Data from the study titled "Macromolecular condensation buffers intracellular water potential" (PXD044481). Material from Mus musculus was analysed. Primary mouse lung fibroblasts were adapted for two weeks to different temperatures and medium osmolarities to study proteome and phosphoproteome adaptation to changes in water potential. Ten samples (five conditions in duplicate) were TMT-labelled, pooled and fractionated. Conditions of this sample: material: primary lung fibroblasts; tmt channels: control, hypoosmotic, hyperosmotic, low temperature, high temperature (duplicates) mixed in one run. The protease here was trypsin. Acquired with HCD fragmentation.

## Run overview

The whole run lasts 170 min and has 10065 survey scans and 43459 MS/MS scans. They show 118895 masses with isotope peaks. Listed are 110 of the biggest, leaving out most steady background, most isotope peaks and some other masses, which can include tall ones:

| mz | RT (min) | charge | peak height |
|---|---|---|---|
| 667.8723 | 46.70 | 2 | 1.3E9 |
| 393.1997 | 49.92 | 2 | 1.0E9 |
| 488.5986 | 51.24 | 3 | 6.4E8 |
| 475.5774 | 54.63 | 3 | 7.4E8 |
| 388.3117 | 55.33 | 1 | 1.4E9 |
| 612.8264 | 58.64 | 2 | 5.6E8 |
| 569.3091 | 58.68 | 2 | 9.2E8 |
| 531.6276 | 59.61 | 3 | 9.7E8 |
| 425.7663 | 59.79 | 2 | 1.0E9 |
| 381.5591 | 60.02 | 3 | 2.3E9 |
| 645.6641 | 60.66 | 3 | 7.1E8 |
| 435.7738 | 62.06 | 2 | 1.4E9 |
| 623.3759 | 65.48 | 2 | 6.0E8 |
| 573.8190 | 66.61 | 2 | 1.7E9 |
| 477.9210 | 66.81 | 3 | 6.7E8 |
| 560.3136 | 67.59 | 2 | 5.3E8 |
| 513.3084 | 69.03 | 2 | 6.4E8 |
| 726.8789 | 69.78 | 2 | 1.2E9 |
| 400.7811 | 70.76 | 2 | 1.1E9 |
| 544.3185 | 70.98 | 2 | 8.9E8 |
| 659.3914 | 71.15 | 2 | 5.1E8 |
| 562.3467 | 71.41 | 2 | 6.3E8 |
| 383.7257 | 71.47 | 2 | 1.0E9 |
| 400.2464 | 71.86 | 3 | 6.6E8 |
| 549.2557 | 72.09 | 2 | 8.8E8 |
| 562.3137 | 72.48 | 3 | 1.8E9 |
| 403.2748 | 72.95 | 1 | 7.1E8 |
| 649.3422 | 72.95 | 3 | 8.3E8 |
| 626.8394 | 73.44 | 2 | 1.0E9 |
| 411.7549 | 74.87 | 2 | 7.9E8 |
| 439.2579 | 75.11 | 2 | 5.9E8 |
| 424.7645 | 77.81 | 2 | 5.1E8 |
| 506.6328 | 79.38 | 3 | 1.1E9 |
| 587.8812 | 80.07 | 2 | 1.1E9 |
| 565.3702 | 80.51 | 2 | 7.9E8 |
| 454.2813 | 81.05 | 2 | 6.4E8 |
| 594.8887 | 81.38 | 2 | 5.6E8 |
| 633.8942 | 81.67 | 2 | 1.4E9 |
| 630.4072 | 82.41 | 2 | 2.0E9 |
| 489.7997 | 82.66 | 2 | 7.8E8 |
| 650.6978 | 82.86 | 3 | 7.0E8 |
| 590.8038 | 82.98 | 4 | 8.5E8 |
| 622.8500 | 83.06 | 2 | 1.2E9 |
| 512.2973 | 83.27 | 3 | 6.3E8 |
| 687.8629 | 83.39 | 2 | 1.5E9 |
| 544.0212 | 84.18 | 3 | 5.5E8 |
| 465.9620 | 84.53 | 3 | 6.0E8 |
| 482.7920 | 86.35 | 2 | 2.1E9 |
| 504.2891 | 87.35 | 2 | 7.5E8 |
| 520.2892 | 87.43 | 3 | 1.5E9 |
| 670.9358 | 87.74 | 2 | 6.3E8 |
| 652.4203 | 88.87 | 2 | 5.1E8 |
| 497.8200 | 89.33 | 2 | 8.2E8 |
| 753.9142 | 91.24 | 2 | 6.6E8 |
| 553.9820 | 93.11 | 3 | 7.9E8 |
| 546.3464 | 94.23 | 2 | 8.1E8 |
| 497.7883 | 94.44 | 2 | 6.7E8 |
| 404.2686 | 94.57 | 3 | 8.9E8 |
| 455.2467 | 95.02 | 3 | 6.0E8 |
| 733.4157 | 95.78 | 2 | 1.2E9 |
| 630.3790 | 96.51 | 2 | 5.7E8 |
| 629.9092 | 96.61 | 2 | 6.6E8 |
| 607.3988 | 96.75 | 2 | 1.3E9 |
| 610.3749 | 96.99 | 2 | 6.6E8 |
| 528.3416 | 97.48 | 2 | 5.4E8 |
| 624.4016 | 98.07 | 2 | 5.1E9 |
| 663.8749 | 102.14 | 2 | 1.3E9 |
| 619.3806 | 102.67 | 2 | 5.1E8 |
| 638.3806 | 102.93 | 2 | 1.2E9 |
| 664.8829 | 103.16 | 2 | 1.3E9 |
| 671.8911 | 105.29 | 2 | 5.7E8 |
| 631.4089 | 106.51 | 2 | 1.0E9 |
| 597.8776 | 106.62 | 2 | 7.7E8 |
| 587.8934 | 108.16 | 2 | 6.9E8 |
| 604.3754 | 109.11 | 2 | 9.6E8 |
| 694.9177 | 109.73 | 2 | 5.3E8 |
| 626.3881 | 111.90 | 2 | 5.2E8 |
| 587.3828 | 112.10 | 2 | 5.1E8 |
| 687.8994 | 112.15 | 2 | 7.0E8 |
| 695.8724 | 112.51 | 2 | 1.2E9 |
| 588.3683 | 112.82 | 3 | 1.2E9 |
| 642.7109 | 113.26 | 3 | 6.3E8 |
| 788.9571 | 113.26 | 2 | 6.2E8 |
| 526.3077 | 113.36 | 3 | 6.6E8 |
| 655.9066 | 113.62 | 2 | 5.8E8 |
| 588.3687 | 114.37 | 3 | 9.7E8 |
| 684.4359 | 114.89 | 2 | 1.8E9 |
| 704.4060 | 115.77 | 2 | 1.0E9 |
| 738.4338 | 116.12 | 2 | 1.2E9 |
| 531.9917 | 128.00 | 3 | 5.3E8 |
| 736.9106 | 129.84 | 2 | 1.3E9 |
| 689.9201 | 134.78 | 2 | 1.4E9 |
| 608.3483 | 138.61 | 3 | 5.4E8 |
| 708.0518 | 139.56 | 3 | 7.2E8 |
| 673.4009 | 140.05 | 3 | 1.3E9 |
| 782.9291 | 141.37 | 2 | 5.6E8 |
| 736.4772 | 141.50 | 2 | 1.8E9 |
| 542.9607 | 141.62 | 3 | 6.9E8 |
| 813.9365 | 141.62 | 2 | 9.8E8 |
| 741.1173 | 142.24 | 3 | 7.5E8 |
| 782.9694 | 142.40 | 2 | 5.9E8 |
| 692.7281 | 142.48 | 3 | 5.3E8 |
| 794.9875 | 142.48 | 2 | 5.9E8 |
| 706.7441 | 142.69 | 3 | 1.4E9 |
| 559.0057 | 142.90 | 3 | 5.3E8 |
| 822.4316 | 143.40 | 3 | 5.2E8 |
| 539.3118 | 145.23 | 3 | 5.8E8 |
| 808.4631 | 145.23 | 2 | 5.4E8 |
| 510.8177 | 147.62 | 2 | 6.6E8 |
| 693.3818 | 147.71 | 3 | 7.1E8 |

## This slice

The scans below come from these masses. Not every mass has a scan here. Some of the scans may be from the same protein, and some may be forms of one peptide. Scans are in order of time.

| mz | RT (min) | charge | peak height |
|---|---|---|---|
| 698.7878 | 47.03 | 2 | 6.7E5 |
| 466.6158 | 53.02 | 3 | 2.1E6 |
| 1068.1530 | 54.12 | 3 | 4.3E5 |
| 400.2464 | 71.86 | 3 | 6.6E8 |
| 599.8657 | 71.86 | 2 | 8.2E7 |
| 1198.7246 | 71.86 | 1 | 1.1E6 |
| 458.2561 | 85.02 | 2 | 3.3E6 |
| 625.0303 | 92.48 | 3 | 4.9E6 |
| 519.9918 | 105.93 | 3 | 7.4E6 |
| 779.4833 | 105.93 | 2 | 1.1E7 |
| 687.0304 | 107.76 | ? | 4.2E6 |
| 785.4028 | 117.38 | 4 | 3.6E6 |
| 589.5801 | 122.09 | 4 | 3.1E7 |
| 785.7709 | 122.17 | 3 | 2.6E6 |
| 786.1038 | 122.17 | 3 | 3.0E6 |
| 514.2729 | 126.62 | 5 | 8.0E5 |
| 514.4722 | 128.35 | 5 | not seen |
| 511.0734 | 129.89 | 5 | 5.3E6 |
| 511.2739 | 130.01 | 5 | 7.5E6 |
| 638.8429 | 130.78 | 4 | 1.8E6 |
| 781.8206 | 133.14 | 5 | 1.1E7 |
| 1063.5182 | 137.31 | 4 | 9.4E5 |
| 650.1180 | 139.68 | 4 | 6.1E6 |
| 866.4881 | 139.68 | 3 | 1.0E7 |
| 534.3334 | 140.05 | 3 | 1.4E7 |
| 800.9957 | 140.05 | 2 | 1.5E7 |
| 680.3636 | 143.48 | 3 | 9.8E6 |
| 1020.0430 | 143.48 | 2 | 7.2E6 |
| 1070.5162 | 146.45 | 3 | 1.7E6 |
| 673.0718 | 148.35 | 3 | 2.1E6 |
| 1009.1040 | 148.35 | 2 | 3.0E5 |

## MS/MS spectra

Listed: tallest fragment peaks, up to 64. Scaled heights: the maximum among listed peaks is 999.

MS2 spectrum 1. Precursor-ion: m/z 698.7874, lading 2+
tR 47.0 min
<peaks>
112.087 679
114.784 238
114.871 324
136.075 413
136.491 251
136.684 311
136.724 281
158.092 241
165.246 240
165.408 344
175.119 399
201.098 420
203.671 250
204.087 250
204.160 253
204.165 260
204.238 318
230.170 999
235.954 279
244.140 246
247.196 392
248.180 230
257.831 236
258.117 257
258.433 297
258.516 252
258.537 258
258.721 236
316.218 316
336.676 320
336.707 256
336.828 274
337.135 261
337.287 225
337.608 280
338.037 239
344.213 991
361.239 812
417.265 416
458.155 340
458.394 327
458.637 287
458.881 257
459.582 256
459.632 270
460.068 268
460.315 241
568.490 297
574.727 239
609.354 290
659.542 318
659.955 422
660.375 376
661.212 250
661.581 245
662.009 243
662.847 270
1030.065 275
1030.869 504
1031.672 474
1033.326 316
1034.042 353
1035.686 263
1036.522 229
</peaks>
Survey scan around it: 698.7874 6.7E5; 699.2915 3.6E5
Peaks accounted for: no assignments
Rank 1: unidentified

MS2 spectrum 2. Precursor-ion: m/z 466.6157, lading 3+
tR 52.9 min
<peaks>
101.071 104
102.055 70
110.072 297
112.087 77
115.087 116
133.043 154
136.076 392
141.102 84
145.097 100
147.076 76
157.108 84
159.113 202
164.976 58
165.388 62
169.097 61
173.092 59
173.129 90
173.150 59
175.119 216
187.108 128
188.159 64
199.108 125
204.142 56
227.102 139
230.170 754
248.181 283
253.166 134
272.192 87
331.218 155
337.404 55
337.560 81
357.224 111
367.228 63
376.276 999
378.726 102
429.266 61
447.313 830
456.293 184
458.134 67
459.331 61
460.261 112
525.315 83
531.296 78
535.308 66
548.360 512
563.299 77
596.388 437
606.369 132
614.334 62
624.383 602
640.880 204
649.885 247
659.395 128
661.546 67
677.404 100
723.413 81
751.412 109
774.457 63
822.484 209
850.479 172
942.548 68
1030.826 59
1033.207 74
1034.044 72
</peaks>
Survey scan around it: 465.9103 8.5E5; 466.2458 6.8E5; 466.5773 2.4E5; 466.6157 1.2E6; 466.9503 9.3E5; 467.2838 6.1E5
Peaks accounted for: 376.276 = y1 +K[TMT6plex]; 447.313 = y2 +A; 548.360 = y3 +T; 677.404 = y4 +E; 774.457 = y5 +P; 942.548 = y7 +PA; 606.369 = y9^2 +IR; 649.885 = y10^2 +S; 187.108 = b2 +VS; 456.293 = b4 +IR; 624.383 = b6 +PA; 850.479 = b8 +PE; 659.395 = y4-H2O; 378.726 = y5-H2O^2; 640.880 = y10-H2O^2; 169.097 = b2-H2O; 159.113 = a2; 596.388 = a6; 822.484 = a8; 145.097 = int. TA-CO; 173.092 = int. TA; 199.108 = int. PE-CO; 227.102 = int. PE; 357.224 = int. SIR; 102.055 = imm E; 112.087 = imm R-NH3; 230.170 = tag ion
Rank 1: VSIRPAPETAK[TMT6plex] (almost certain, 99%)
From: Complement C3 (C3, P01027)

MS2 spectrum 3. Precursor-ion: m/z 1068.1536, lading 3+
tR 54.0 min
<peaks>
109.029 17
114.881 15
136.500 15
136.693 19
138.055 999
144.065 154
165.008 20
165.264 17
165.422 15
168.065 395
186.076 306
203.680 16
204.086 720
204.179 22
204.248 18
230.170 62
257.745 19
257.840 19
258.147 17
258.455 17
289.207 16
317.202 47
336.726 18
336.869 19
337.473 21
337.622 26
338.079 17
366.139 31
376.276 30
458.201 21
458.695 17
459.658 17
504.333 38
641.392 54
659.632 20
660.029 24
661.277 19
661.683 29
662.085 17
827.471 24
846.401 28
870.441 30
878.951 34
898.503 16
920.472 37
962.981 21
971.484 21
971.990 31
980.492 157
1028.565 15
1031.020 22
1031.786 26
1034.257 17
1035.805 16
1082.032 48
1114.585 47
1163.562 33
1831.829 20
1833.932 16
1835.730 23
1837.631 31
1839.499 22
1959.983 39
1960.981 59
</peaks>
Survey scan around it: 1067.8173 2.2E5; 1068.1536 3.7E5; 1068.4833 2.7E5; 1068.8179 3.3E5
Peaks accounted for: 376.276 = y1 +K[TMT6plex]; 504.333 = y2 +Q; 641.392 = y3 +H; 827.471 = y4 +W; 898.503 = y5 +A; 1114.585 = y7 +SE; 317.202 = b1 +[TMT6plex]-S; 289.207 = a1; 138.055 = HexNAc fragment; 144.065 = HexNAc fragment; 168.065 = HexNAc-2H2O; 186.076 = HexNAc-H2O; 204.086 = HexNAc; 366.139 = HexHexNAc; 878.951 = Y0^2; 980.492 = Y1^2; 1082.032 = Y2^2; 1959.983 = Y1; 230.170 = tag ion; 1960.981 = Y1 13C
Rank 1: [TMT6plex]-SPN[Glycan:HexNAc4Hex3Fuc1]DSEAWHQK[TMT6plex] at M+1 (highly likely, 90%)
From: Pre-B-cell leukemia transcription factor-interacting protein 1 (Pbxip1, Q3TVI8)

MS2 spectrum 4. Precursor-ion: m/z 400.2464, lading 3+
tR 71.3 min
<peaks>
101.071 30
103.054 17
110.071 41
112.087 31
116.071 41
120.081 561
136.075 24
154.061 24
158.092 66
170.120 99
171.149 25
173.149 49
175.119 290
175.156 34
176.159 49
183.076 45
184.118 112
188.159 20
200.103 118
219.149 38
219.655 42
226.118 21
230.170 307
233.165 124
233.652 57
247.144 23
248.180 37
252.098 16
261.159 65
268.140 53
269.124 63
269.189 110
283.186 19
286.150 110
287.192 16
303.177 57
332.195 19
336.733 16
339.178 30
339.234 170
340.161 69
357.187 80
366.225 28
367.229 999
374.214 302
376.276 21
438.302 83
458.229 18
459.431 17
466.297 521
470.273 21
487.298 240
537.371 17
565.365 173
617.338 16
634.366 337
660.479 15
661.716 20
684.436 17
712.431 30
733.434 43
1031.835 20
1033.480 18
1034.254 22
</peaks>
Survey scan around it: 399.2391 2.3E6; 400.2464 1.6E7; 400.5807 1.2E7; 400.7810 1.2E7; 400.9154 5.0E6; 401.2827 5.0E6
Peaks accounted for: 175.119 = y1 +R; 303.177 = y2 +Q; 374.214 = y3 +A; 487.298 = y4 +I; 634.366 = y5 +F; 733.434 = y6 +V; 367.229 = b1 +[TMT6plex]-H; 184.118 = b1^2; 466.297 = b2 +V; 233.652 = b2^2; 565.365 = b3 +V; 283.186 = b3^2; 712.431 = b4 +F; 158.092 = y1-NH3; 286.150 = y2-NH3; 357.187 = y3-NH3; 470.273 = y4-NH3; 617.338 = y5-NH3; 339.234 = a1; 438.302 = a2; 537.371 = a3; 684.436 = a4; 200.103 = int. AQ; 219.149 = int. VF-CO; 233.165 = int. FI-CO; 247.144 = int. VF; 261.159 = int. FI; 332.195 = int. FIA; 101.071 = imm Q; 110.071 = imm H; 112.087 = imm R-NH3; 120.081 = imm F; 230.170 = tag ion
Rank 1: [TMT6plex]-HVVFIAQR (almost certain, 99%)
From: Small ribosomal subunit protein eS7 (Rps7, P62082)

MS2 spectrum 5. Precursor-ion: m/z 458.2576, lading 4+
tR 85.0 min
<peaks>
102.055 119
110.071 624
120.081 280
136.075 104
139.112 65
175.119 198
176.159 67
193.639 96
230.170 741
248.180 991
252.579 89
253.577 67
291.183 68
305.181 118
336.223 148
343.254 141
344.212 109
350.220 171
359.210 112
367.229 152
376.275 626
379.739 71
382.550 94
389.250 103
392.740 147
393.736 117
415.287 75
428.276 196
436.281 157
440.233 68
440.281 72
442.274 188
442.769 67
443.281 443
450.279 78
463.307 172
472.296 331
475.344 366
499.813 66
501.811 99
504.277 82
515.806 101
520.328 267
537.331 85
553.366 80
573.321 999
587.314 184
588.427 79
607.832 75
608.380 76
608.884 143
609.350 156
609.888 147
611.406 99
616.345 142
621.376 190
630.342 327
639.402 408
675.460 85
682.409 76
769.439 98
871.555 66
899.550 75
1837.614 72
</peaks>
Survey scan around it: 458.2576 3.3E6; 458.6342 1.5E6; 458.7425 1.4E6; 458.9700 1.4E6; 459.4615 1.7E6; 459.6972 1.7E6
Peaks accounted for: no assignments
Rank 1: unknown

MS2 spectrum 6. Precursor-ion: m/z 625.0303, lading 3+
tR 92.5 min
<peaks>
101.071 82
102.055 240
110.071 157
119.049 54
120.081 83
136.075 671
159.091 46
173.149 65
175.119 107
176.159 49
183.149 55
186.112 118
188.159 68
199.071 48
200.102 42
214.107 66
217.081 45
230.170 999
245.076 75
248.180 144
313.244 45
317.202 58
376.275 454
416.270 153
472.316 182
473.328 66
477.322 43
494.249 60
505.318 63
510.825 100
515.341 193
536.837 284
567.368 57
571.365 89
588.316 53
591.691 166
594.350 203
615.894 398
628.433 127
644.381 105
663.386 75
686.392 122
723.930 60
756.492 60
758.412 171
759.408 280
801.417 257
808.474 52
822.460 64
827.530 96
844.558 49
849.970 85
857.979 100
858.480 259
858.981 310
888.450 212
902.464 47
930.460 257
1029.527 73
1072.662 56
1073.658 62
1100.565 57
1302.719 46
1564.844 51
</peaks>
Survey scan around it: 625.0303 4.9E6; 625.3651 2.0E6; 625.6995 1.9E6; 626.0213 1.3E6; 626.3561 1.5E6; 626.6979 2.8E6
Peaks accounted for: no assignments
Rank 1: no reliable match

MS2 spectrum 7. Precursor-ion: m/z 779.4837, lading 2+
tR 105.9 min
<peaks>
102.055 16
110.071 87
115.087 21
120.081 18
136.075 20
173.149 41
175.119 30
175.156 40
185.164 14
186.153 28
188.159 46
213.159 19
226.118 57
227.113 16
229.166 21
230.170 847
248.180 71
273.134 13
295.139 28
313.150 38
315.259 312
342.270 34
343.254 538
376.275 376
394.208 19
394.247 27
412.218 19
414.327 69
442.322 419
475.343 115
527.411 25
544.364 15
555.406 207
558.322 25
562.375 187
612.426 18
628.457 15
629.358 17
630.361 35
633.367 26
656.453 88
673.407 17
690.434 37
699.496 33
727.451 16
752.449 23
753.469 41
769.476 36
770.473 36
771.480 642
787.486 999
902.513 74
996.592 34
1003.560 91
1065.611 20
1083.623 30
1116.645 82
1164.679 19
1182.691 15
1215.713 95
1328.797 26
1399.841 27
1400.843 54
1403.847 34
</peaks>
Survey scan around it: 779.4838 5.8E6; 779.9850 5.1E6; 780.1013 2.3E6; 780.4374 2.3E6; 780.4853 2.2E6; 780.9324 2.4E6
Peaks accounted for: 376.275 = y1 +K[TMT6plex]; 475.343 = y2 +V; 562.375 = y3 +S; 690.434 = y4 +Q; 787.486 = y5 +P; 394.247 = y5^2; 902.513 = y6 +D; 1003.560 = y7 +T; 1116.645 = y8 +L; 1215.713 = y9 +V; 343.254 = b1 +[TMT6plex]-I; 442.322 = b2 +V; 555.406 = b3 +L; 656.453 = b4 +T; 771.480 = b5 +D; 996.592 = b7 +PQ; 1083.623 = b8 +S; 1182.691 = b9 +V; 544.364 = y3-H2O; 673.407 = y4-NH3; 769.476 = y5-H2O; 753.469 = b5-H2O; 1065.611 = b8-H2O; 1164.679 = b9-H2O; 315.259 = a1; 414.327 = a2; 527.411 = a3; 628.457 = a4; 770.473 = p-H2O^2; 185.164 = int. VL-CO; 213.159 = int. VL; 226.118 = int. PQ; 295.139 = int. PQS-H2O; 313.150 = int. PQS; 412.218 = int. PQSV; 230.170 = tag ion
Rank 1: [TMT6plex]-IVLTDPQSVK[TMT6plex] (almost certain, 99%)
From: Mitogen-activated protein kinase 6 (Mapk6, Q61532)

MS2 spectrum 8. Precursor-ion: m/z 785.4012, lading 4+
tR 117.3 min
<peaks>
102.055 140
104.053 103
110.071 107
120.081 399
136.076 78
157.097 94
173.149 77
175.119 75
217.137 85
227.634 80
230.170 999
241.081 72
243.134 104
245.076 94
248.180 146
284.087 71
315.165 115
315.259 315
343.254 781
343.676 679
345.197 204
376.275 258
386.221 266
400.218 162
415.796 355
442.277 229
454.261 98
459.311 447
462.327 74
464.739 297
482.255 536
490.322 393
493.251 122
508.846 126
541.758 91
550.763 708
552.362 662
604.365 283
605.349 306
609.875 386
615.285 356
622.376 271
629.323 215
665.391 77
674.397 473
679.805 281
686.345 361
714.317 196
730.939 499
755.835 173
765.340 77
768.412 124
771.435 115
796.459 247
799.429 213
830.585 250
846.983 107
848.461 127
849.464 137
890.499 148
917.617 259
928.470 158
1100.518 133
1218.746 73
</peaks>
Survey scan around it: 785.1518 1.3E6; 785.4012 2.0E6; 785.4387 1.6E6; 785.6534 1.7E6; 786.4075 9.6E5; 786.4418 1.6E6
Peaks accounted for: 376.275 = y1 +K[TMT6plex]; 830.585 = y3 +PK[TMT6plex]; 415.796 = y3^2; 917.617 = y4 +S; 459.311 = y4^2; 508.846 = y5^2 +V; 552.362 = y6^2 +S; 1218.746 = y7 +D; 609.875 = y7^2; 674.397 = y8^2 +E; 730.939 = y9^2 +L; 796.459 = y10^2 +M; 846.983 = y11^2 +T; 890.499 = y12^2 +S; 345.197 = b1 +[TMT6plex]-D; 482.255 = b2 +H; 629.323 = b3 +F; 315.165 = b3^2; 686.345 = b4 +G; 343.676 = b4^2; 799.429 = b5 +L; 400.218 = b5^2; 928.470 = b6 +E; 464.739 = b6^2; 493.251 = b7^2 +G; 1100.518 = b8 +D; 550.763 = b8^2; 615.285 = b9^2 +E; 679.805 = b10^2 +E; 665.391 = y8-H2O^2; 541.758 = b8-H2O^2; 714.317 = b11-H2O^2; 454.261 = a2; 771.435 = a5; 243.134 = int. LE; 245.076 = int. DE; 102.055 = imm E; 104.053 = imm M; 110.071 = imm H; 120.081 = imm F; 230.170 = tag ion
Rank 1: [TMT6plex]-DHFGLEGDEESTMLEDSVSPK[TMT6plex]K[TMT6plex] at M+1 (almost certain, 99%)
From: Talin-1 (Tln1, P26039)

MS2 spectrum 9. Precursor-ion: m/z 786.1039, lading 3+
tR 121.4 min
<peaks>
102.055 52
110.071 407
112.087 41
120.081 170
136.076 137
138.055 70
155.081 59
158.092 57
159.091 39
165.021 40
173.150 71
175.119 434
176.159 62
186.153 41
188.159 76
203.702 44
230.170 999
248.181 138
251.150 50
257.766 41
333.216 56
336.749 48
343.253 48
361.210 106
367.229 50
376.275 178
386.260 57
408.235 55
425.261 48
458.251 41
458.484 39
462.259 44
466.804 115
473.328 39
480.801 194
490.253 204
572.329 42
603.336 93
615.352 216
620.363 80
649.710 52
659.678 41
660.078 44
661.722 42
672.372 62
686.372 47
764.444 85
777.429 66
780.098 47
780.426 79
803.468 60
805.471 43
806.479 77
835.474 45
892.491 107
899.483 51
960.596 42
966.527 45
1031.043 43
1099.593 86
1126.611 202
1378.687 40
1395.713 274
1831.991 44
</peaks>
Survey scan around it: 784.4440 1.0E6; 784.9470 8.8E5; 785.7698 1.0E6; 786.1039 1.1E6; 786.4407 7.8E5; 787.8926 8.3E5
Peaks accounted for: 175.119 = y1 +R; 425.261 = y3 +HL; 572.329 = y4 +F; 686.372 = y5 +N; 899.483 = y7 +NV; 1126.611 = y9 +NL; 1395.713 = y12 +PGD; 361.210 = b1 +[TMT6plex]-M; 490.253 = b2 +E; 603.336 = b3 +L; 960.596 = b4 +K[TMT6plex]; 480.801 = b4^2; 615.352 = b7^2 +PGD; 672.372 = b8^2 +N; 835.474 = b11^2 +LNV; 892.491 = b12^2 +N; 158.092 = y1-NH3; 408.235 = y3-NH3; 1378.687 = y12-NH3; 777.429 = b10-NH3^2; 333.216 = a1; 462.259 = a2; 780.098 = p-NH3^3; 155.081 = int. PG; 251.150 = int. HL; 102.055 = imm E; 110.071 = imm H; 112.087 = imm R-NH3; 120.081 = imm F; 230.170 = tag ion; 780.426 = p-NH3^3 13C
Rank 1: [TMT6plex]-MELK[TMT6plex]PGDNLNVNFHLR at M+1 (almost certain, 99%)
From: Complement C3 (C3, P01027)

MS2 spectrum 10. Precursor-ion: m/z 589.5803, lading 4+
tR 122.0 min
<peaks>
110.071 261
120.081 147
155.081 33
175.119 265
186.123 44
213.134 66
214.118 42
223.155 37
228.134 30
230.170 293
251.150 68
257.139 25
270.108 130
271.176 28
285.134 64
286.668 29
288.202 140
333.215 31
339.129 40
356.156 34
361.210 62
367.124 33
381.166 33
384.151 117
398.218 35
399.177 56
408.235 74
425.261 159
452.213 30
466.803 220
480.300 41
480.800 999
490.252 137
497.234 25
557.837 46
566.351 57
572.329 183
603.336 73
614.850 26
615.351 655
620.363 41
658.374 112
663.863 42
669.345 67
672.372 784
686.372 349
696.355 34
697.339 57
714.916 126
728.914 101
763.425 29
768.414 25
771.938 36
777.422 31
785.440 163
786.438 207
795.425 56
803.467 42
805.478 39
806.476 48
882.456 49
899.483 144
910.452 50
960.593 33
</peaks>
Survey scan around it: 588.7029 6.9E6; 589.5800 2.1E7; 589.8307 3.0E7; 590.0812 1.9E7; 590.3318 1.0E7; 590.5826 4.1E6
Peaks accounted for: 175.119 = y1 +R; 288.202 = y2 +L; 425.261 = y3 +H; 213.134 = y3^2; 572.329 = y4 +F; 286.668 = y4^2; 686.372 = y5 +N; 785.440 = y6 +V; 899.483 = y7 +N; 361.210 = b1 +[TMT6plex]-M; 490.252 = b2 +E; 603.336 = b3 +L; 960.593 = b4 +K[TMT6plex]; 480.800 = b4^2; 557.837 = b6^2 +PG; 615.351 = b7^2 +D; 672.372 = b8^2 +N; 728.914 = b9^2 +L; 271.176 = y2-NH3; 408.235 = y3-NH3; 669.345 = y5-NH3; 768.414 = y6-NH3; 882.456 = y7-NH3; 663.863 = b8-NH3^2; 777.422 = b10-NH3^2; 333.215 = a1; 155.081 = int. PG; 186.123 = int. NV-CO; 214.118 = int. NV; 223.155 = int. HL-CO; 228.134 = int. NL; 251.150 = int. HL; 257.139 = int. FH-CO; 270.108 = int. PGD; 285.134 = int. FH; 384.151 = int. PGDN; 398.218 = int. FHL; 399.177 = int. NFH; 497.234 = int. PGDNL; 110.071 = imm H; 120.081 = imm F; 230.170 = tag ion
Rank 1: [TMT6plex]-MELK[TMT6plex]PGDNLNVNFHLR (almost certain, 99%)
From: Complement C3 (C3, P01027)

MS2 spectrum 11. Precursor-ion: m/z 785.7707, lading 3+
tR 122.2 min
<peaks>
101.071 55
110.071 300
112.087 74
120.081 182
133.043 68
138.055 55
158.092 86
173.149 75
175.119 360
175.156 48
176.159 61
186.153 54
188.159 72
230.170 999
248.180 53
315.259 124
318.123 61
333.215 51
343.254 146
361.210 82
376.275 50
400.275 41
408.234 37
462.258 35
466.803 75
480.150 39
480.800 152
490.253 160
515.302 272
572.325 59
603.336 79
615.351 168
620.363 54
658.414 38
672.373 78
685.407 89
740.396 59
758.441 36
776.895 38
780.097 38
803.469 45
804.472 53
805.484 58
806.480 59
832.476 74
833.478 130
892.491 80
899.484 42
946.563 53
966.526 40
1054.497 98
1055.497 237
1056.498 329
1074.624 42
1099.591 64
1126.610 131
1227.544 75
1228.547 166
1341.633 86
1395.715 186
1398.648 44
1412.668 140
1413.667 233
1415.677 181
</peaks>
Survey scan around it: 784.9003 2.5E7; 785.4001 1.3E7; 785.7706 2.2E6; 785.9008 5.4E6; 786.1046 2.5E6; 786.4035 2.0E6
The same neutral mass as scan 10, in a different charge state and at about the same time. Recurring here: that scan's b2, b3, b4^2, b7^2, b8^2, y1, y4 and y7.
Peaks accounted for: 175.119 = y1 +R; 572.325 = y4 +FHL; 899.484 = y7 +NVN; 1126.610 = y9 +NL; 1395.715 = y12 +PGD; 361.210 = b1 +[TMT6plex]-M; 490.253 = b2 +E; 603.336 = b3 +L; 480.800 = b4^2 +K[TMT6plex]; 615.351 = b7^2 +PGD; 672.373 = b8^2 +N; 892.491 = b12^2; 158.092 = y1-NH3; 408.234 = y3-NH3; 333.215 = a1; 462.258 = a2; 780.097 = p-NH3^3; 110.071 = imm H; 112.087 = imm R-NH3; 120.081 = imm F; 230.170 = tag ion
Rank 1: [TMT6plex]-MELK[TMT6plex]PGDNLNVNFHLR (almost certain, 99%)
From: Complement C3 (C3, P01027)

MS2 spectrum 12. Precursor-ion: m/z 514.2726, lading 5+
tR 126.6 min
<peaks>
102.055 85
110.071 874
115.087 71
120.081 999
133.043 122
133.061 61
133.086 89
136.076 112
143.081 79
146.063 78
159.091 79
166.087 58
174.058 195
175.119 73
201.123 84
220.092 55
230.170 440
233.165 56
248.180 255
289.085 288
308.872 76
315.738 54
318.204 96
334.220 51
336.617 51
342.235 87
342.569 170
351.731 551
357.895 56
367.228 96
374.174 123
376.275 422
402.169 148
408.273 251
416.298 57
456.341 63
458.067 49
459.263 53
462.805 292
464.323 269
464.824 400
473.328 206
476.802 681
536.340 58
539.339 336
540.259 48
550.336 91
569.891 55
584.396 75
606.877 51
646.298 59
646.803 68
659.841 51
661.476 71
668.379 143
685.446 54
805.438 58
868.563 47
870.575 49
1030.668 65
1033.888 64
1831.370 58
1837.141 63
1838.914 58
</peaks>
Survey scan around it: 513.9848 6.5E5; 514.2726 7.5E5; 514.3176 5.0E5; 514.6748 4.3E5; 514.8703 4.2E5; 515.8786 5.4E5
Peaks accounted for: 376.275 = y1 +K[TMT6plex]; 539.339 = y2 +Y; 668.379 = y3 +E; 805.438 = y4 +H; 540.259 = y6^2 +C[Carbamidomethyl]N; 351.731 = b2^2 +[TMT6plex]-K[TMT6plex]D; 408.273 = b3^2 +L; 476.802 = b4^2 +H; 318.204 = b4^3; 550.336 = b5^2 +F; 367.228 = b5^3; 606.877 = b6^2 +L; 102.055 = imm E; 110.071 = imm H; 120.081 = imm F; 133.043 = imm C(cam); 136.076 = imm Y; 230.170 = tag ion
Rank 1: [TMT6plex]-K[TMT6plex]DLHFLM[Oxidation]EC[Carbamidomethyl]NHEYK[TMT6plex] (almost certain, 99%)
From: Sorting nexin-9 (Snx9, Q91VH2)

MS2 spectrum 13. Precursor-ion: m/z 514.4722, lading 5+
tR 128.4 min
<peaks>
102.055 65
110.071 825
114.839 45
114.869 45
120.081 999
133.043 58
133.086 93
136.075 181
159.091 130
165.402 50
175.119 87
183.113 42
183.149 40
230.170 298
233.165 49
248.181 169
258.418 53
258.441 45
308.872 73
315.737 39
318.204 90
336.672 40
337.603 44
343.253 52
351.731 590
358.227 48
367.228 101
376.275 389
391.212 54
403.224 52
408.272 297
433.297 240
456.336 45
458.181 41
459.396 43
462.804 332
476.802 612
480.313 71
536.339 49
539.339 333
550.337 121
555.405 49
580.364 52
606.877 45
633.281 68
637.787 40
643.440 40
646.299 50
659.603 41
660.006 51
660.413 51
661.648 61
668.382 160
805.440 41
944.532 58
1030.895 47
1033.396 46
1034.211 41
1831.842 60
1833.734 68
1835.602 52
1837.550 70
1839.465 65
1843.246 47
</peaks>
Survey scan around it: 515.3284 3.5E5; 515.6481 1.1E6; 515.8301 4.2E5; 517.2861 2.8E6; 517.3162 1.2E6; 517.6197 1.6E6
Peaks accounted for: 376.275 = y1 +K[TMT6plex]; 539.339 = y2 +Y; 668.382 = y3 +E; 805.440 = y4 +H; 403.224 = y4^2; 351.731 = b2^2 +[TMT6plex]-K[TMT6plex]D; 408.272 = b3^2 +L; 476.802 = b4^2 +H; 318.204 = b4^3; 550.337 = b5^2 +F; 367.228 = b5^3; 606.877 = b6^2 +L; 102.055 = imm E; 110.071 = imm H; 120.081 = imm F; 133.043 = imm C(cam); 136.075 = imm Y; 230.170 = tag ion
Rank 1: [TMT6plex]-K[TMT6plex]DLHFLM[Oxidation]EC[Carbamidomethyl]NHEYK[TMT6plex] at M+1 (highly likely, 95%)
From: Sorting nexin-9 (Snx9, Q91VH2)

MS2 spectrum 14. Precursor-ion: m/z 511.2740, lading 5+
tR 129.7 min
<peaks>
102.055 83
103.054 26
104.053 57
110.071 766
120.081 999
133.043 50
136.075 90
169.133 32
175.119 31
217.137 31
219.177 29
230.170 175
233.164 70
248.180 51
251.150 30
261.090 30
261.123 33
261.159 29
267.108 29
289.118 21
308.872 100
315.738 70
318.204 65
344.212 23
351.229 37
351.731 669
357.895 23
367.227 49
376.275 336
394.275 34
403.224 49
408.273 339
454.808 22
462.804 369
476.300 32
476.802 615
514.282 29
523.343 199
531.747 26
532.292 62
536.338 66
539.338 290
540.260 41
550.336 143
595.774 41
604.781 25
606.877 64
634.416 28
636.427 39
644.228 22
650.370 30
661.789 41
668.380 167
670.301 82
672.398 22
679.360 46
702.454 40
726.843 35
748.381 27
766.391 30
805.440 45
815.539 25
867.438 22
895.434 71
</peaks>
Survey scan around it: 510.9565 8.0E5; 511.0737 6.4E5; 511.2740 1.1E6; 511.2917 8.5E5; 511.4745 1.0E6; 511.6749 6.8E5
Peaks accounted for: 376.275 = y1 +K[TMT6plex]; 539.338 = y2 +Y; 668.380 = y3 +E; 805.440 = y4 +H; 403.224 = y4^2; 540.260 = y6^2 +C[Carbamidomethyl]N; 604.781 = y7^2 +E; 670.301 = y8^2 +M; 726.843 = y9^2 +L; 702.454 = b2 +[TMT6plex]-K[TMT6plex]D; 351.731 = b2^2; 815.539 = b3 +L; 408.273 = b3^2; 476.802 = b4^2 +H; 318.204 = b4^3; 550.336 = b5^2 +F; 367.227 = b5^3; 606.877 = b6^2 +L; 672.398 = b7^2 +M; 650.370 = y3-H2O; 531.747 = y6-NH3^2; 595.774 = y7-H2O^2; 661.789 = y8-NH3^2; 233.164 = int. FL-CO; 251.150 = int. LH; 261.090 = int. ME; 261.159 = int. FL; 267.108 = int. HE; 102.055 = imm E; 104.053 = imm M; 110.071 = imm H; 120.081 = imm F; 133.043 = imm C(cam); 136.075 = imm Y; 230.170 = tag ion
Rank 1: [TMT6plex]-K[TMT6plex]DLHFLMEC[Carbamidomethyl]NHEYK[TMT6plex] at M+1 (almost certain, 99%)
From: Sorting nexin-9 (Snx9, Q91VH2)

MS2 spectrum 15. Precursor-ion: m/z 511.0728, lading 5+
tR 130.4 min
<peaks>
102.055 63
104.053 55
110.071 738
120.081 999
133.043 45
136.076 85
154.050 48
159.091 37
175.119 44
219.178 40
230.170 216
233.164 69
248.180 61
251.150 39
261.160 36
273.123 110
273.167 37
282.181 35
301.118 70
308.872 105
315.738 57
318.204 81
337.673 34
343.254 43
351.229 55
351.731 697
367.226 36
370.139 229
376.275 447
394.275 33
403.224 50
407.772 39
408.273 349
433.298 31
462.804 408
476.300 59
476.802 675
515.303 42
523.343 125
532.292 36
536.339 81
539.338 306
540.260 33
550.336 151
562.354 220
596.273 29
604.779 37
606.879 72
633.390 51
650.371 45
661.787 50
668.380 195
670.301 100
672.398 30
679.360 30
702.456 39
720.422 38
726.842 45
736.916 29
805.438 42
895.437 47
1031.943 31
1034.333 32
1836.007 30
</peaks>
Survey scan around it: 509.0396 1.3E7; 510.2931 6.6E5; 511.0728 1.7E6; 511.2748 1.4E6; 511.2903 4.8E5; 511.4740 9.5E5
Compared with scan 12, this peptide measures about 16.00 Da lighter. The peaks in common include that scan's b5^2, b5^3, b6^2, y1, y2, y3, y4 and y6^2.
Peaks accounted for: 376.275 = y1 +K[TMT6plex]; 539.338 = y2 +Y; 668.380 = y3 +E; 805.438 = y4 +H; 403.224 = y4^2; 540.260 = y6^2 +C[Carbamidomethyl]N; 604.779 = y7^2 +E; 670.301 = y8^2 +M; 726.842 = y9^2 +L; 702.456 = b2 +[TMT6plex]-K[TMT6plex]D; 351.731 = b2^2; 408.273 = b3^2 +L; 476.802 = b4^2 +H; 318.204 = b4^3; 550.336 = b5^2 +F; 367.226 = b5^3; 606.879 = b6^2 +L; 672.398 = b7^2 +M; 736.916 = b8^2 +E; 650.371 = y3-H2O; 596.273 = y7-NH3^2; 661.787 = y8-NH3^2; 233.164 = int. FL-CO; 251.150 = int. LH; 261.160 = int. FL; 102.055 = imm E; 104.053 = imm M; 110.071 = imm H; 120.081 = imm F; 133.043 = imm C(cam); 136.076 = imm Y; 230.170 = tag ion
Rank 1: [TMT6plex]-K[TMT6plex]DLHFLMEC[Carbamidomethyl]NHEYK[TMT6plex] (almost certain, 99%)
From: Sorting nexin-9 (Snx9, Q91VH2)

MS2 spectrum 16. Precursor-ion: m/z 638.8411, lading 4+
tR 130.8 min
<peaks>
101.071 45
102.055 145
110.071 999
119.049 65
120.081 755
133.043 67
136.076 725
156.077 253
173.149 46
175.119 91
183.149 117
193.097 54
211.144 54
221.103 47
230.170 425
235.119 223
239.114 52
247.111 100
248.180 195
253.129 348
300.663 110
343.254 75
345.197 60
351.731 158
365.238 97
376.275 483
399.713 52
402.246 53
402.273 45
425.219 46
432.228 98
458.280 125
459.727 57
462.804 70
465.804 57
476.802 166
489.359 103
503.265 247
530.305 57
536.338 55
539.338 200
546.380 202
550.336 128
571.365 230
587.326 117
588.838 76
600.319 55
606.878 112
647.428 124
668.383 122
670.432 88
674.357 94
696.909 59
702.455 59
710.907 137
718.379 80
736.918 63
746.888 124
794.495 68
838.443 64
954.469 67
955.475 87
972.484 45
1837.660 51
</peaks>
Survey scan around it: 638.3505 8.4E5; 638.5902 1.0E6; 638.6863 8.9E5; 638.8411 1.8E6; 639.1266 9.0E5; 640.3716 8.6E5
Peaks accounted for: 376.275 = y1 +K[TMT6plex]; 539.338 = y2 +Y; 668.383 = y3 +E; 702.455 = b2 +[TMT6plex]-K[TMT6plex]D; 351.731 = b2^2; 476.802 = b4^2 +LH; 550.336 = b5^2 +F; 606.878 = b6^2 +L; 736.918 = b8^2 +ME; 102.055 = imm E; 110.071 = imm H; 120.081 = imm F; 133.043 = imm C(cam); 136.076 = imm Y; 230.170 = tag ion
Rank 1: [TMT6plex]-K[TMT6plex]DLHFLMEC[Carbamidomethyl]NHEYK[TMT6plex] at M+1 (almost certain, 98%)
From: Sorting nexin-9 (Snx9, Q91VH2)

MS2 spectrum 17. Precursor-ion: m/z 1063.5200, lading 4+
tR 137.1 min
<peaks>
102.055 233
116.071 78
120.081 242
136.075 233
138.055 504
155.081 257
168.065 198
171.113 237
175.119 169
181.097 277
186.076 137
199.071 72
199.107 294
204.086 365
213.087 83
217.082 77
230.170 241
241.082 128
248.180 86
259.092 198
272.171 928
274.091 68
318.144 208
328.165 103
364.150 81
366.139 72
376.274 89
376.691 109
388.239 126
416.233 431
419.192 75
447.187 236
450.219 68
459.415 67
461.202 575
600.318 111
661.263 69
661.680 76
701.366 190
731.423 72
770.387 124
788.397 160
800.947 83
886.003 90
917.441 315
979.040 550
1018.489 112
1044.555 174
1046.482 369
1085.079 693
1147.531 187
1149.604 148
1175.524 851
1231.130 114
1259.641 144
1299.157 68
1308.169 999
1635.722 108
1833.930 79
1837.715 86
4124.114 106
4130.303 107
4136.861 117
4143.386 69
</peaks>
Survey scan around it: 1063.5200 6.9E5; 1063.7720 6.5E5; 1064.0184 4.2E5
Peaks accounted for: 175.119 = y1 +R; 272.171 = y2 +P; 1044.555 = y9; 800.947 = y14^2; 886.003 = y16^2 +AV; 979.040 = y17^2 +W; 1085.079 = y19^2 +PD; 1149.604 = y20^2 +E; 1231.130 = y21^2 +Y; 1259.641 = y22^2 +G; 1308.169 = y23^2 +P; 416.233 = b2 +[TMT6plex]-GE; 600.318 = b4 +PS; 701.366 = b5 +T; 788.397 = b6 +S; 917.441 = b7 +E; 1046.482 = b8 +E; 1175.524 = b9 +E; 1635.722 = b13; 1299.157 = y23-H2O^2; 770.387 = b6-H2O; 388.239 = a2; 1018.489 = a8; 1147.531 = a9; 155.081 = int. PG; 171.113 = int. AV; 181.097 = int. PT-H2O; 199.071 = int. SE-H2O; 199.107 = int. PT; 213.087 = int. DP; 217.082 = int. SE; 241.082 = int. EE-H2O; 259.092 = int. EE; 318.144 = int. PGY; 364.150 = int. TFD; 447.187 = int. PGYE; 461.202 = int. PTFD; 102.055 = imm E; 120.081 = imm F; 136.075 = imm Y; 230.170 = tag ion
Rank 1: [TMT6plex]-GEPSTSEEEPTFDPGYEPDWAVISTVRPQPHLAEPR at M+1 (almost certain, 99%)
From: TBC1 domain family member 17 (Tbc1d17, Q8BYH7)

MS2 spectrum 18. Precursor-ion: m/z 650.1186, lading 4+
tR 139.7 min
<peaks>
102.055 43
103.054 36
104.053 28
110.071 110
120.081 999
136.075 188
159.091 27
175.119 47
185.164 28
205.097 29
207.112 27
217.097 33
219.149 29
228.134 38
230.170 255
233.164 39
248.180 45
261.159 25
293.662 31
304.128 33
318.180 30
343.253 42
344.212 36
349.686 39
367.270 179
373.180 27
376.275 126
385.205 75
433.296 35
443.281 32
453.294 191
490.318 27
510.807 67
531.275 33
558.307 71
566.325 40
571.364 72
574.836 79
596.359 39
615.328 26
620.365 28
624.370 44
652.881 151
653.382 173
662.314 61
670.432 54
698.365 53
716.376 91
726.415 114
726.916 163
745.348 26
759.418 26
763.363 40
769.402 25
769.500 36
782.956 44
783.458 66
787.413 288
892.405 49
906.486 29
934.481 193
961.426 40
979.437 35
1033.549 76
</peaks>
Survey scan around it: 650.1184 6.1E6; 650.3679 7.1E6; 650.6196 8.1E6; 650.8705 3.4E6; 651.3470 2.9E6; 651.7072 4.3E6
Peaks accounted for: 376.275 = y1 +K[TMT6plex]; 367.270 = y2^2 +K[TMT6plex]; 453.294 = y4^2 +GD; 510.807 = y5^2 +D; 574.836 = y6^2 +Q; 624.370 = y7^2 +V; 652.881 = y8^2 +G; 726.415 = y9^2 +F; 782.956 = y10^2 +I; 344.212 = b1 +[TMT6plex]-N; 443.281 = b2 +V; 558.307 = b3 +D; 615.328 = b4 +G; 716.376 = b5 +T; 787.413 = b6 +A; 934.481 = b7 +F; 1033.549 = b8 +V; 566.325 = y6-NH3^2; 698.365 = b5-H2O; 769.402 = b6-H2O; 759.418 = a6; 906.486 = a7; 205.097 = int. FG; 228.134 = int. VQ; 233.164 = int. IF-CO; 261.159 = int. IF; 318.180 = int. AFV; 120.081 = imm F; 230.170 = tag ion; 653.382 = y8^2 13C; 726.916 = y9^2 13C; 783.458 = y10^2 13C
Rank 1: [TMT6plex]-NVDGTAFVIFGVQDGDK[TMT6plex]K[TMT6plex] (almost certain, 99%)
From: Complement C3 (C3, P01027)

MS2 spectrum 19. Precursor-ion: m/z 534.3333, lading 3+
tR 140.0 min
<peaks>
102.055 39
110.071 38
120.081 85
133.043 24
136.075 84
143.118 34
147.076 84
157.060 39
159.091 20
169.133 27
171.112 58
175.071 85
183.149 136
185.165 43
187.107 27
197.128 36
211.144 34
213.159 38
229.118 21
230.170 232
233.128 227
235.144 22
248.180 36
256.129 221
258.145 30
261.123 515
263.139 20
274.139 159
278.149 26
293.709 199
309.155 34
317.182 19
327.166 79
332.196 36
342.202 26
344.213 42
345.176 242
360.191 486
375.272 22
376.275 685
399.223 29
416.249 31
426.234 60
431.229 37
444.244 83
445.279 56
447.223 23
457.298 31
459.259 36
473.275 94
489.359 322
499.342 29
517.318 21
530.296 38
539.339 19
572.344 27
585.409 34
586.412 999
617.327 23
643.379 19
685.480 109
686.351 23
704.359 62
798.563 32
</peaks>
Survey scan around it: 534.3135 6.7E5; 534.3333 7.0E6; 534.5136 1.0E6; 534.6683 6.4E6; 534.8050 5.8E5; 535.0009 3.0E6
Peaks accounted for: 376.275 = y1 +K[TMT6plex]; 489.359 = y2 +L; 586.412 = y3 +P; 293.709 = y3^2; 685.480 = y4 +V; 798.563 = y5 +I; 175.071 = b2 +SS; 274.139 = b3 +V; 345.176 = b4 +A; 444.244 = b5 +V; 704.359 = b7 +PY; 157.060 = b2-H2O; 256.129 = b3-H2O; 327.166 = b4-H2O; 426.234 = b5-H2O; 686.351 = b7-H2O; 147.076 = a2; 317.182 = a4; 416.249 = a5; 143.118 = int. VA-CO; 169.133 = int. VP-CO; 171.112 = int. VA; 183.149 = int. PL-CO; 185.165 = int. VI-CO; 187.107 = int. SV; 197.128 = int. VP; 211.144 = int. PL; 213.159 = int. VI; 233.128 = int. PY-CO; 235.144 = int. YV-CO; 258.145 = int. SVA; 261.123 = int. PY; 263.139 = int. YV; 360.191 = int. VPY; 431.229 = int. AVPY; 459.259 = int. VPYV; 473.275 = int. PYVI; 572.344 = int. PYVIV; 136.075 = imm Y; 230.170 = tag ion
Rank 1: SSVAVPYVIVPLK[TMT6plex] (almost certain, 99%)
From: Complement C3 (C3, P01027)

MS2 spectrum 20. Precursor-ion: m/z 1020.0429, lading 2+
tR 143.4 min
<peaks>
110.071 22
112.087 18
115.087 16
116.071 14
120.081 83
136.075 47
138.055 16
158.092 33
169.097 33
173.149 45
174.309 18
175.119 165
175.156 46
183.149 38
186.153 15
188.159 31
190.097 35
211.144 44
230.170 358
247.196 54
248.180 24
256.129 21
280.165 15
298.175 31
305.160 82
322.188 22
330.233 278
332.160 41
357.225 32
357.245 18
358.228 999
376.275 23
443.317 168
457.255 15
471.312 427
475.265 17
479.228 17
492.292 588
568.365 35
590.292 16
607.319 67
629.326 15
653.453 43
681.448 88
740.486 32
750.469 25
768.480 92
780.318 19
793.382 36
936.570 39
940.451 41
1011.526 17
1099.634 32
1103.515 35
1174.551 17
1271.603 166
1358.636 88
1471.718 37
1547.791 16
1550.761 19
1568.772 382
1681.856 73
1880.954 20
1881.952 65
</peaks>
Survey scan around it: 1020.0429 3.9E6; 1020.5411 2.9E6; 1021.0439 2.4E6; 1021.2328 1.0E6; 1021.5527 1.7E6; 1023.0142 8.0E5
Peaks accounted for: 175.119 = y1 +R; 322.188 = y2 +F; 492.292 = y4 +GI; 607.319 = y5 +D; 793.382 = y7 +GE; 940.451 = y8 +F; 1103.515 = y9 +Y; 1174.551 = y10 +A; 1271.603 = y11 +P; 1358.636 = y12 +S; 1471.718 = y13 +L; 1568.772 = y14 +P; 1681.856 = y15 +L; 358.228 = b1 +[TMT6plex]-Q; 471.312 = b2 +L; 568.365 = b3 +P; 681.448 = b4 +L; 768.480 = b5 +S; 936.570 = b7 +PA; 1099.634 = b8 +Y; 1547.791 = b12; 158.092 = y1-NH3; 305.160 = y2-NH3; 475.265 = y4-NH3; 590.292 = y5-NH3; 1550.761 = y14-H2O; 750.469 = b5-H2O; 330.233 = a1; 443.317 = a2; 653.453 = a4; 740.486 = a5; 1011.526 = p-NH3^2; 169.097 = int. PA; 183.149 = int. LP-CO; 211.144 = int. LP; 256.129 = int. SPA; 280.165 = int. PLS-H2O; 298.175 = int. PLS; 332.160 = int. PAY; 479.228 = int. PAYF; 629.326 = int. PLSPAY; 112.087 = imm R-NH3; 120.081 = imm F; 136.075 = imm Y; 230.170 = tag ion
Rank 1: [TMT6plex]-QLPLSPAYFGEDGIFR (almost certain, 99%)
From: Pre-B-cell leukemia transcription factor-interacting protein 1 (Pbxip1, Q3TVI8)

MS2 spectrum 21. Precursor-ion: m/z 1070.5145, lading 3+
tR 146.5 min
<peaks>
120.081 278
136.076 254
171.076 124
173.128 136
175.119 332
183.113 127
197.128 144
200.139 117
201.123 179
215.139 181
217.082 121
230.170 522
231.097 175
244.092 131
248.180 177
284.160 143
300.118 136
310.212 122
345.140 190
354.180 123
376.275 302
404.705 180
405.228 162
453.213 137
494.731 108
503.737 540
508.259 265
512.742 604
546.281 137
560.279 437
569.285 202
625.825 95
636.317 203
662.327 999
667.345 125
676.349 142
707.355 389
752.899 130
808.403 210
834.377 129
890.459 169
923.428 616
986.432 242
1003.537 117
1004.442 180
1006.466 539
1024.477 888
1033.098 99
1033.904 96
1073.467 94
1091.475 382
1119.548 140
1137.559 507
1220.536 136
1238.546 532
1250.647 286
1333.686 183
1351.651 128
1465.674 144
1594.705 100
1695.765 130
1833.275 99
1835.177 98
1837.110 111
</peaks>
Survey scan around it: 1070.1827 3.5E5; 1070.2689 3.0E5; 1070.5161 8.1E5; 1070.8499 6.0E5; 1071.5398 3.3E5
Peaks accounted for: 175.119 = y1 +R; 405.228 = y3 +MV; 662.327 = y6 +AGE; 834.377 = y8 +GD; 508.259 = b2 +[TMT6plex]-YD; 636.317 = b3 +Q; 707.355 = b4 +A; 808.403 = b5 +T; 923.428 = b6 +D; 1024.477 = b7 +T; 1137.559 = b8 +I; 1250.647 = b9 +L; 1004.442 = y10-CH4SO; 1091.475 = y11-CH4SO; 1238.546 = y12-CH4SO; 1465.674 = y14-CH4SO; 1594.705 = y15-CH4SO; 1695.765 = y16-CH4SO; 1006.466 = b7-H2O; 1119.548 = b8-H2O; 1333.686 = b10-H2O; 173.128 = int. TV-CO; 183.113 = int. TV-H2O; 197.128 = int. TI-H2O; 201.123 = int. TV; 215.139 = int. TI; 217.082 = int. TD; 231.097 = int. TE; 244.092 = int. DQ; 345.140 = int. TEN; 120.081 = imm F; 136.076 = imm Y; 230.170 = tag ion
Rank 1: [TMT6plex]-YDQATDTILTVTENIFSSM[Oxidation]GDAGEMVR (highly likely, 90%)
From: Talin-1 (Tln1, P26039)

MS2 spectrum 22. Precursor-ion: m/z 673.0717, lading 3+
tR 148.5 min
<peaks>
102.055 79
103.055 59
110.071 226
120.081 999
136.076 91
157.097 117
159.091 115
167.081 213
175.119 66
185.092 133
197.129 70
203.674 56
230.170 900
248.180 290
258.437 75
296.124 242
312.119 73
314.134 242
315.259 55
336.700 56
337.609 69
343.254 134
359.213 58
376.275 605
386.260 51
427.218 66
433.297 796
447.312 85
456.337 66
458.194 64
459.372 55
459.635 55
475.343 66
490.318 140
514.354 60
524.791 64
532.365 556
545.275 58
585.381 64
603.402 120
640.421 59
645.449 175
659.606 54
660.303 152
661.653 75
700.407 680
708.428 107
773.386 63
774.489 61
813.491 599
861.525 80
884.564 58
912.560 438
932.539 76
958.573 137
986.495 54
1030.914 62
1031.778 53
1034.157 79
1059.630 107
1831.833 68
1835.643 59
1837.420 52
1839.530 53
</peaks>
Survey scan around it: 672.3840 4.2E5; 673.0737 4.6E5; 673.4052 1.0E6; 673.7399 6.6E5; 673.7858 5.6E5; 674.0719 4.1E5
Peaks accounted for: 376.275 = y1 +K[TMT6plex]; 433.297 = y2 +G; 532.365 = y3 +V; 645.449 = y4 +I; 774.489 = y5 +E; 861.525 = y6 +S; 958.573 = y7 +P; 343.254 = b1 +[TMT6plex]-I; 456.337 = b2 +L; 585.381 = b3 +E; 700.407 = b4 +D; 813.491 = b5 +L; 912.560 = b6 +V; 1059.630 = b7 +F; 514.354 = y3-H2O; 315.259 = a1; 884.564 = a6; 157.097 = int. VG; 167.081 = int. PS-H2O; 185.092 = int. PS; 296.124 = int. PSE-H2O; 314.134 = int. PSE; 427.218 = int. PSEI; 102.055 = imm E; 120.081 = imm F; 230.170 = tag ion
Rank 1: [TMT6plex]-ILEDLVFPSEIVGK[TMT6plex] (almost certain, 99%)
From: Small ribosomal subunit protein eS7 (Rps7, P62082)

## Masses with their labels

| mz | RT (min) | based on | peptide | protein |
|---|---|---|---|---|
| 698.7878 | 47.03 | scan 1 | unknown | - |
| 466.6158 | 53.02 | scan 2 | VSIRPAPETAK[TMT6plex] | C3 |
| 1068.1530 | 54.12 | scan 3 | [TMT6plex]-SPN[Glycan:HexNAc4Hex3Fuc1]DSEAWHQK[TMT6plex] at M+1 | Pbxip1 |
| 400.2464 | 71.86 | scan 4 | [TMT6plex]-HVVFIAQR | Rps7 |
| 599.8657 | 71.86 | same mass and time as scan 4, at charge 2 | [TMT6plex]-HVVFIAQR | Rps7 |
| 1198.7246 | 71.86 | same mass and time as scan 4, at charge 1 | [TMT6plex]-HVVFIAQR | Rps7 |
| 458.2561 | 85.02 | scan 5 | unknown | - |
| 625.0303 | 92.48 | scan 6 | unknown | - |
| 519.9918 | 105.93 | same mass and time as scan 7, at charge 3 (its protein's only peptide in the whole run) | [TMT6plex]-IVLTDPQSVK[TMT6plex] | Mapk6 (rests on one peptide) |
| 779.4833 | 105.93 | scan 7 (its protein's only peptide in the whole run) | [TMT6plex]-IVLTDPQSVK[TMT6plex] | Mapk6 (rests on one peptide) |
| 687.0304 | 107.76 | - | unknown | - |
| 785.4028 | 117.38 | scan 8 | [TMT6plex]-DHFGLEGDEESTMLEDSVSPK[TMT6plex]K[TMT6plex] at M+1 | Tln1 |
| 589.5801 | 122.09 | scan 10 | [TMT6plex]-MELK[TMT6plex]PGDNLNVNFHLR | C3 |
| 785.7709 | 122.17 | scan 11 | [TMT6plex]-MELK[TMT6plex]PGDNLNVNFHLR | C3 |
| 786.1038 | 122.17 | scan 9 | [TMT6plex]-MELK[TMT6plex]PGDNLNVNFHLR at M+1 | C3 |
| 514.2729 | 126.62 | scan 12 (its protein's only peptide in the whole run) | [TMT6plex]-K[TMT6plex]DLHFLM[Oxidation]EC[Carbamidomethyl]NHEYK[TMT6plex] | Snx9 (rests on one peptide) |
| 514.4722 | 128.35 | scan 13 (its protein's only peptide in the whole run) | [TMT6plex]-K[TMT6plex]DLHFLM[Oxidation]EC[Carbamidomethyl]NHEYK[TMT6plex] at M+1 | Snx9 (rests on one peptide) |
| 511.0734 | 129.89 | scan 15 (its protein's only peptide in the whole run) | [TMT6plex]-K[TMT6plex]DLHFLMEC[Carbamidomethyl]NHEYK[TMT6plex] | Snx9 (rests on one peptide) |
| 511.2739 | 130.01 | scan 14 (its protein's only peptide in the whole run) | [TMT6plex]-K[TMT6plex]DLHFLMEC[Carbamidomethyl]NHEYK[TMT6plex] at M+1 | Snx9 (rests on one peptide) |
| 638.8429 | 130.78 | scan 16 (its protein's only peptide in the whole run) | [TMT6plex]-K[TMT6plex]DLHFLMEC[Carbamidomethyl]NHEYK[TMT6plex] at M+1 | Snx9 (rests on one peptide) |
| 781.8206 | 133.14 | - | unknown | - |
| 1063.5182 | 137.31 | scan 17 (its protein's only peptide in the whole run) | [TMT6plex]-GEPSTSEEEPTFDPGYEPDWAVISTVRPQPHLAEPR at M+1 | Tbc1d17 (rests on one peptide) |
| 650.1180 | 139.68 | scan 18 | [TMT6plex]-NVDGTAFVIFGVQDGDK[TMT6plex]K[TMT6plex] | C3 |
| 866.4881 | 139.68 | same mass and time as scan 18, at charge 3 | [TMT6plex]-NVDGTAFVIFGVQDGDK[TMT6plex]K[TMT6plex] | C3 |
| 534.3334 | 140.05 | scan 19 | SSVAVPYVIVPLK[TMT6plex] | C3 |
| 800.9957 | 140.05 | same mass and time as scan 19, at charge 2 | SSVAVPYVIVPLK[TMT6plex] | C3 |
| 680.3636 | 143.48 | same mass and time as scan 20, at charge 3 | [TMT6plex]-QLPLSPAYFGEDGIFR | Pbxip1 |
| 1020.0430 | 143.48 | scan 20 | [TMT6plex]-QLPLSPAYFGEDGIFR | Pbxip1 |
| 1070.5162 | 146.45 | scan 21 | [TMT6plex]-YDQATDTILTVTENIFSSM[Oxidation]GDAGEMVR | Tln1 |
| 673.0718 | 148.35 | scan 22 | [TMT6plex]-ILEDLVFPSEIVGK[TMT6plex] | Rps7 |
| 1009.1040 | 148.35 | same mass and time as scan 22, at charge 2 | [TMT6plex]-ILEDLVFPSEIVGK[TMT6plex] | Rps7 |

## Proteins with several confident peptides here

- Scans 2, 9, 10, 11, 18 and 19: 4 peptides of Complement C3 (C3, P01027). These scans cover residues 265-282, 463-478, 892-904 and 1365-1375 of its 1663 residues.
- Scans 3 and 20: 2 peptides of Pre-B-cell leukemia transcription factor-interacting protein 1 (Pbxip1, Q3TVI8). These scans cover residues 453-463 and 631-646 of its 727 residues.
- Scans 4 and 22: 2 peptides of Small ribosomal subunit protein eS7 (Rps7, P62082). These scans cover residues 91-98 and 129-142 of its 194 residues.
- Scans 8 and 21: 2 peptides of Talin-1 (Tln1, P26039). These scans cover residues 407-428 and 798-824 of its 2541 residues.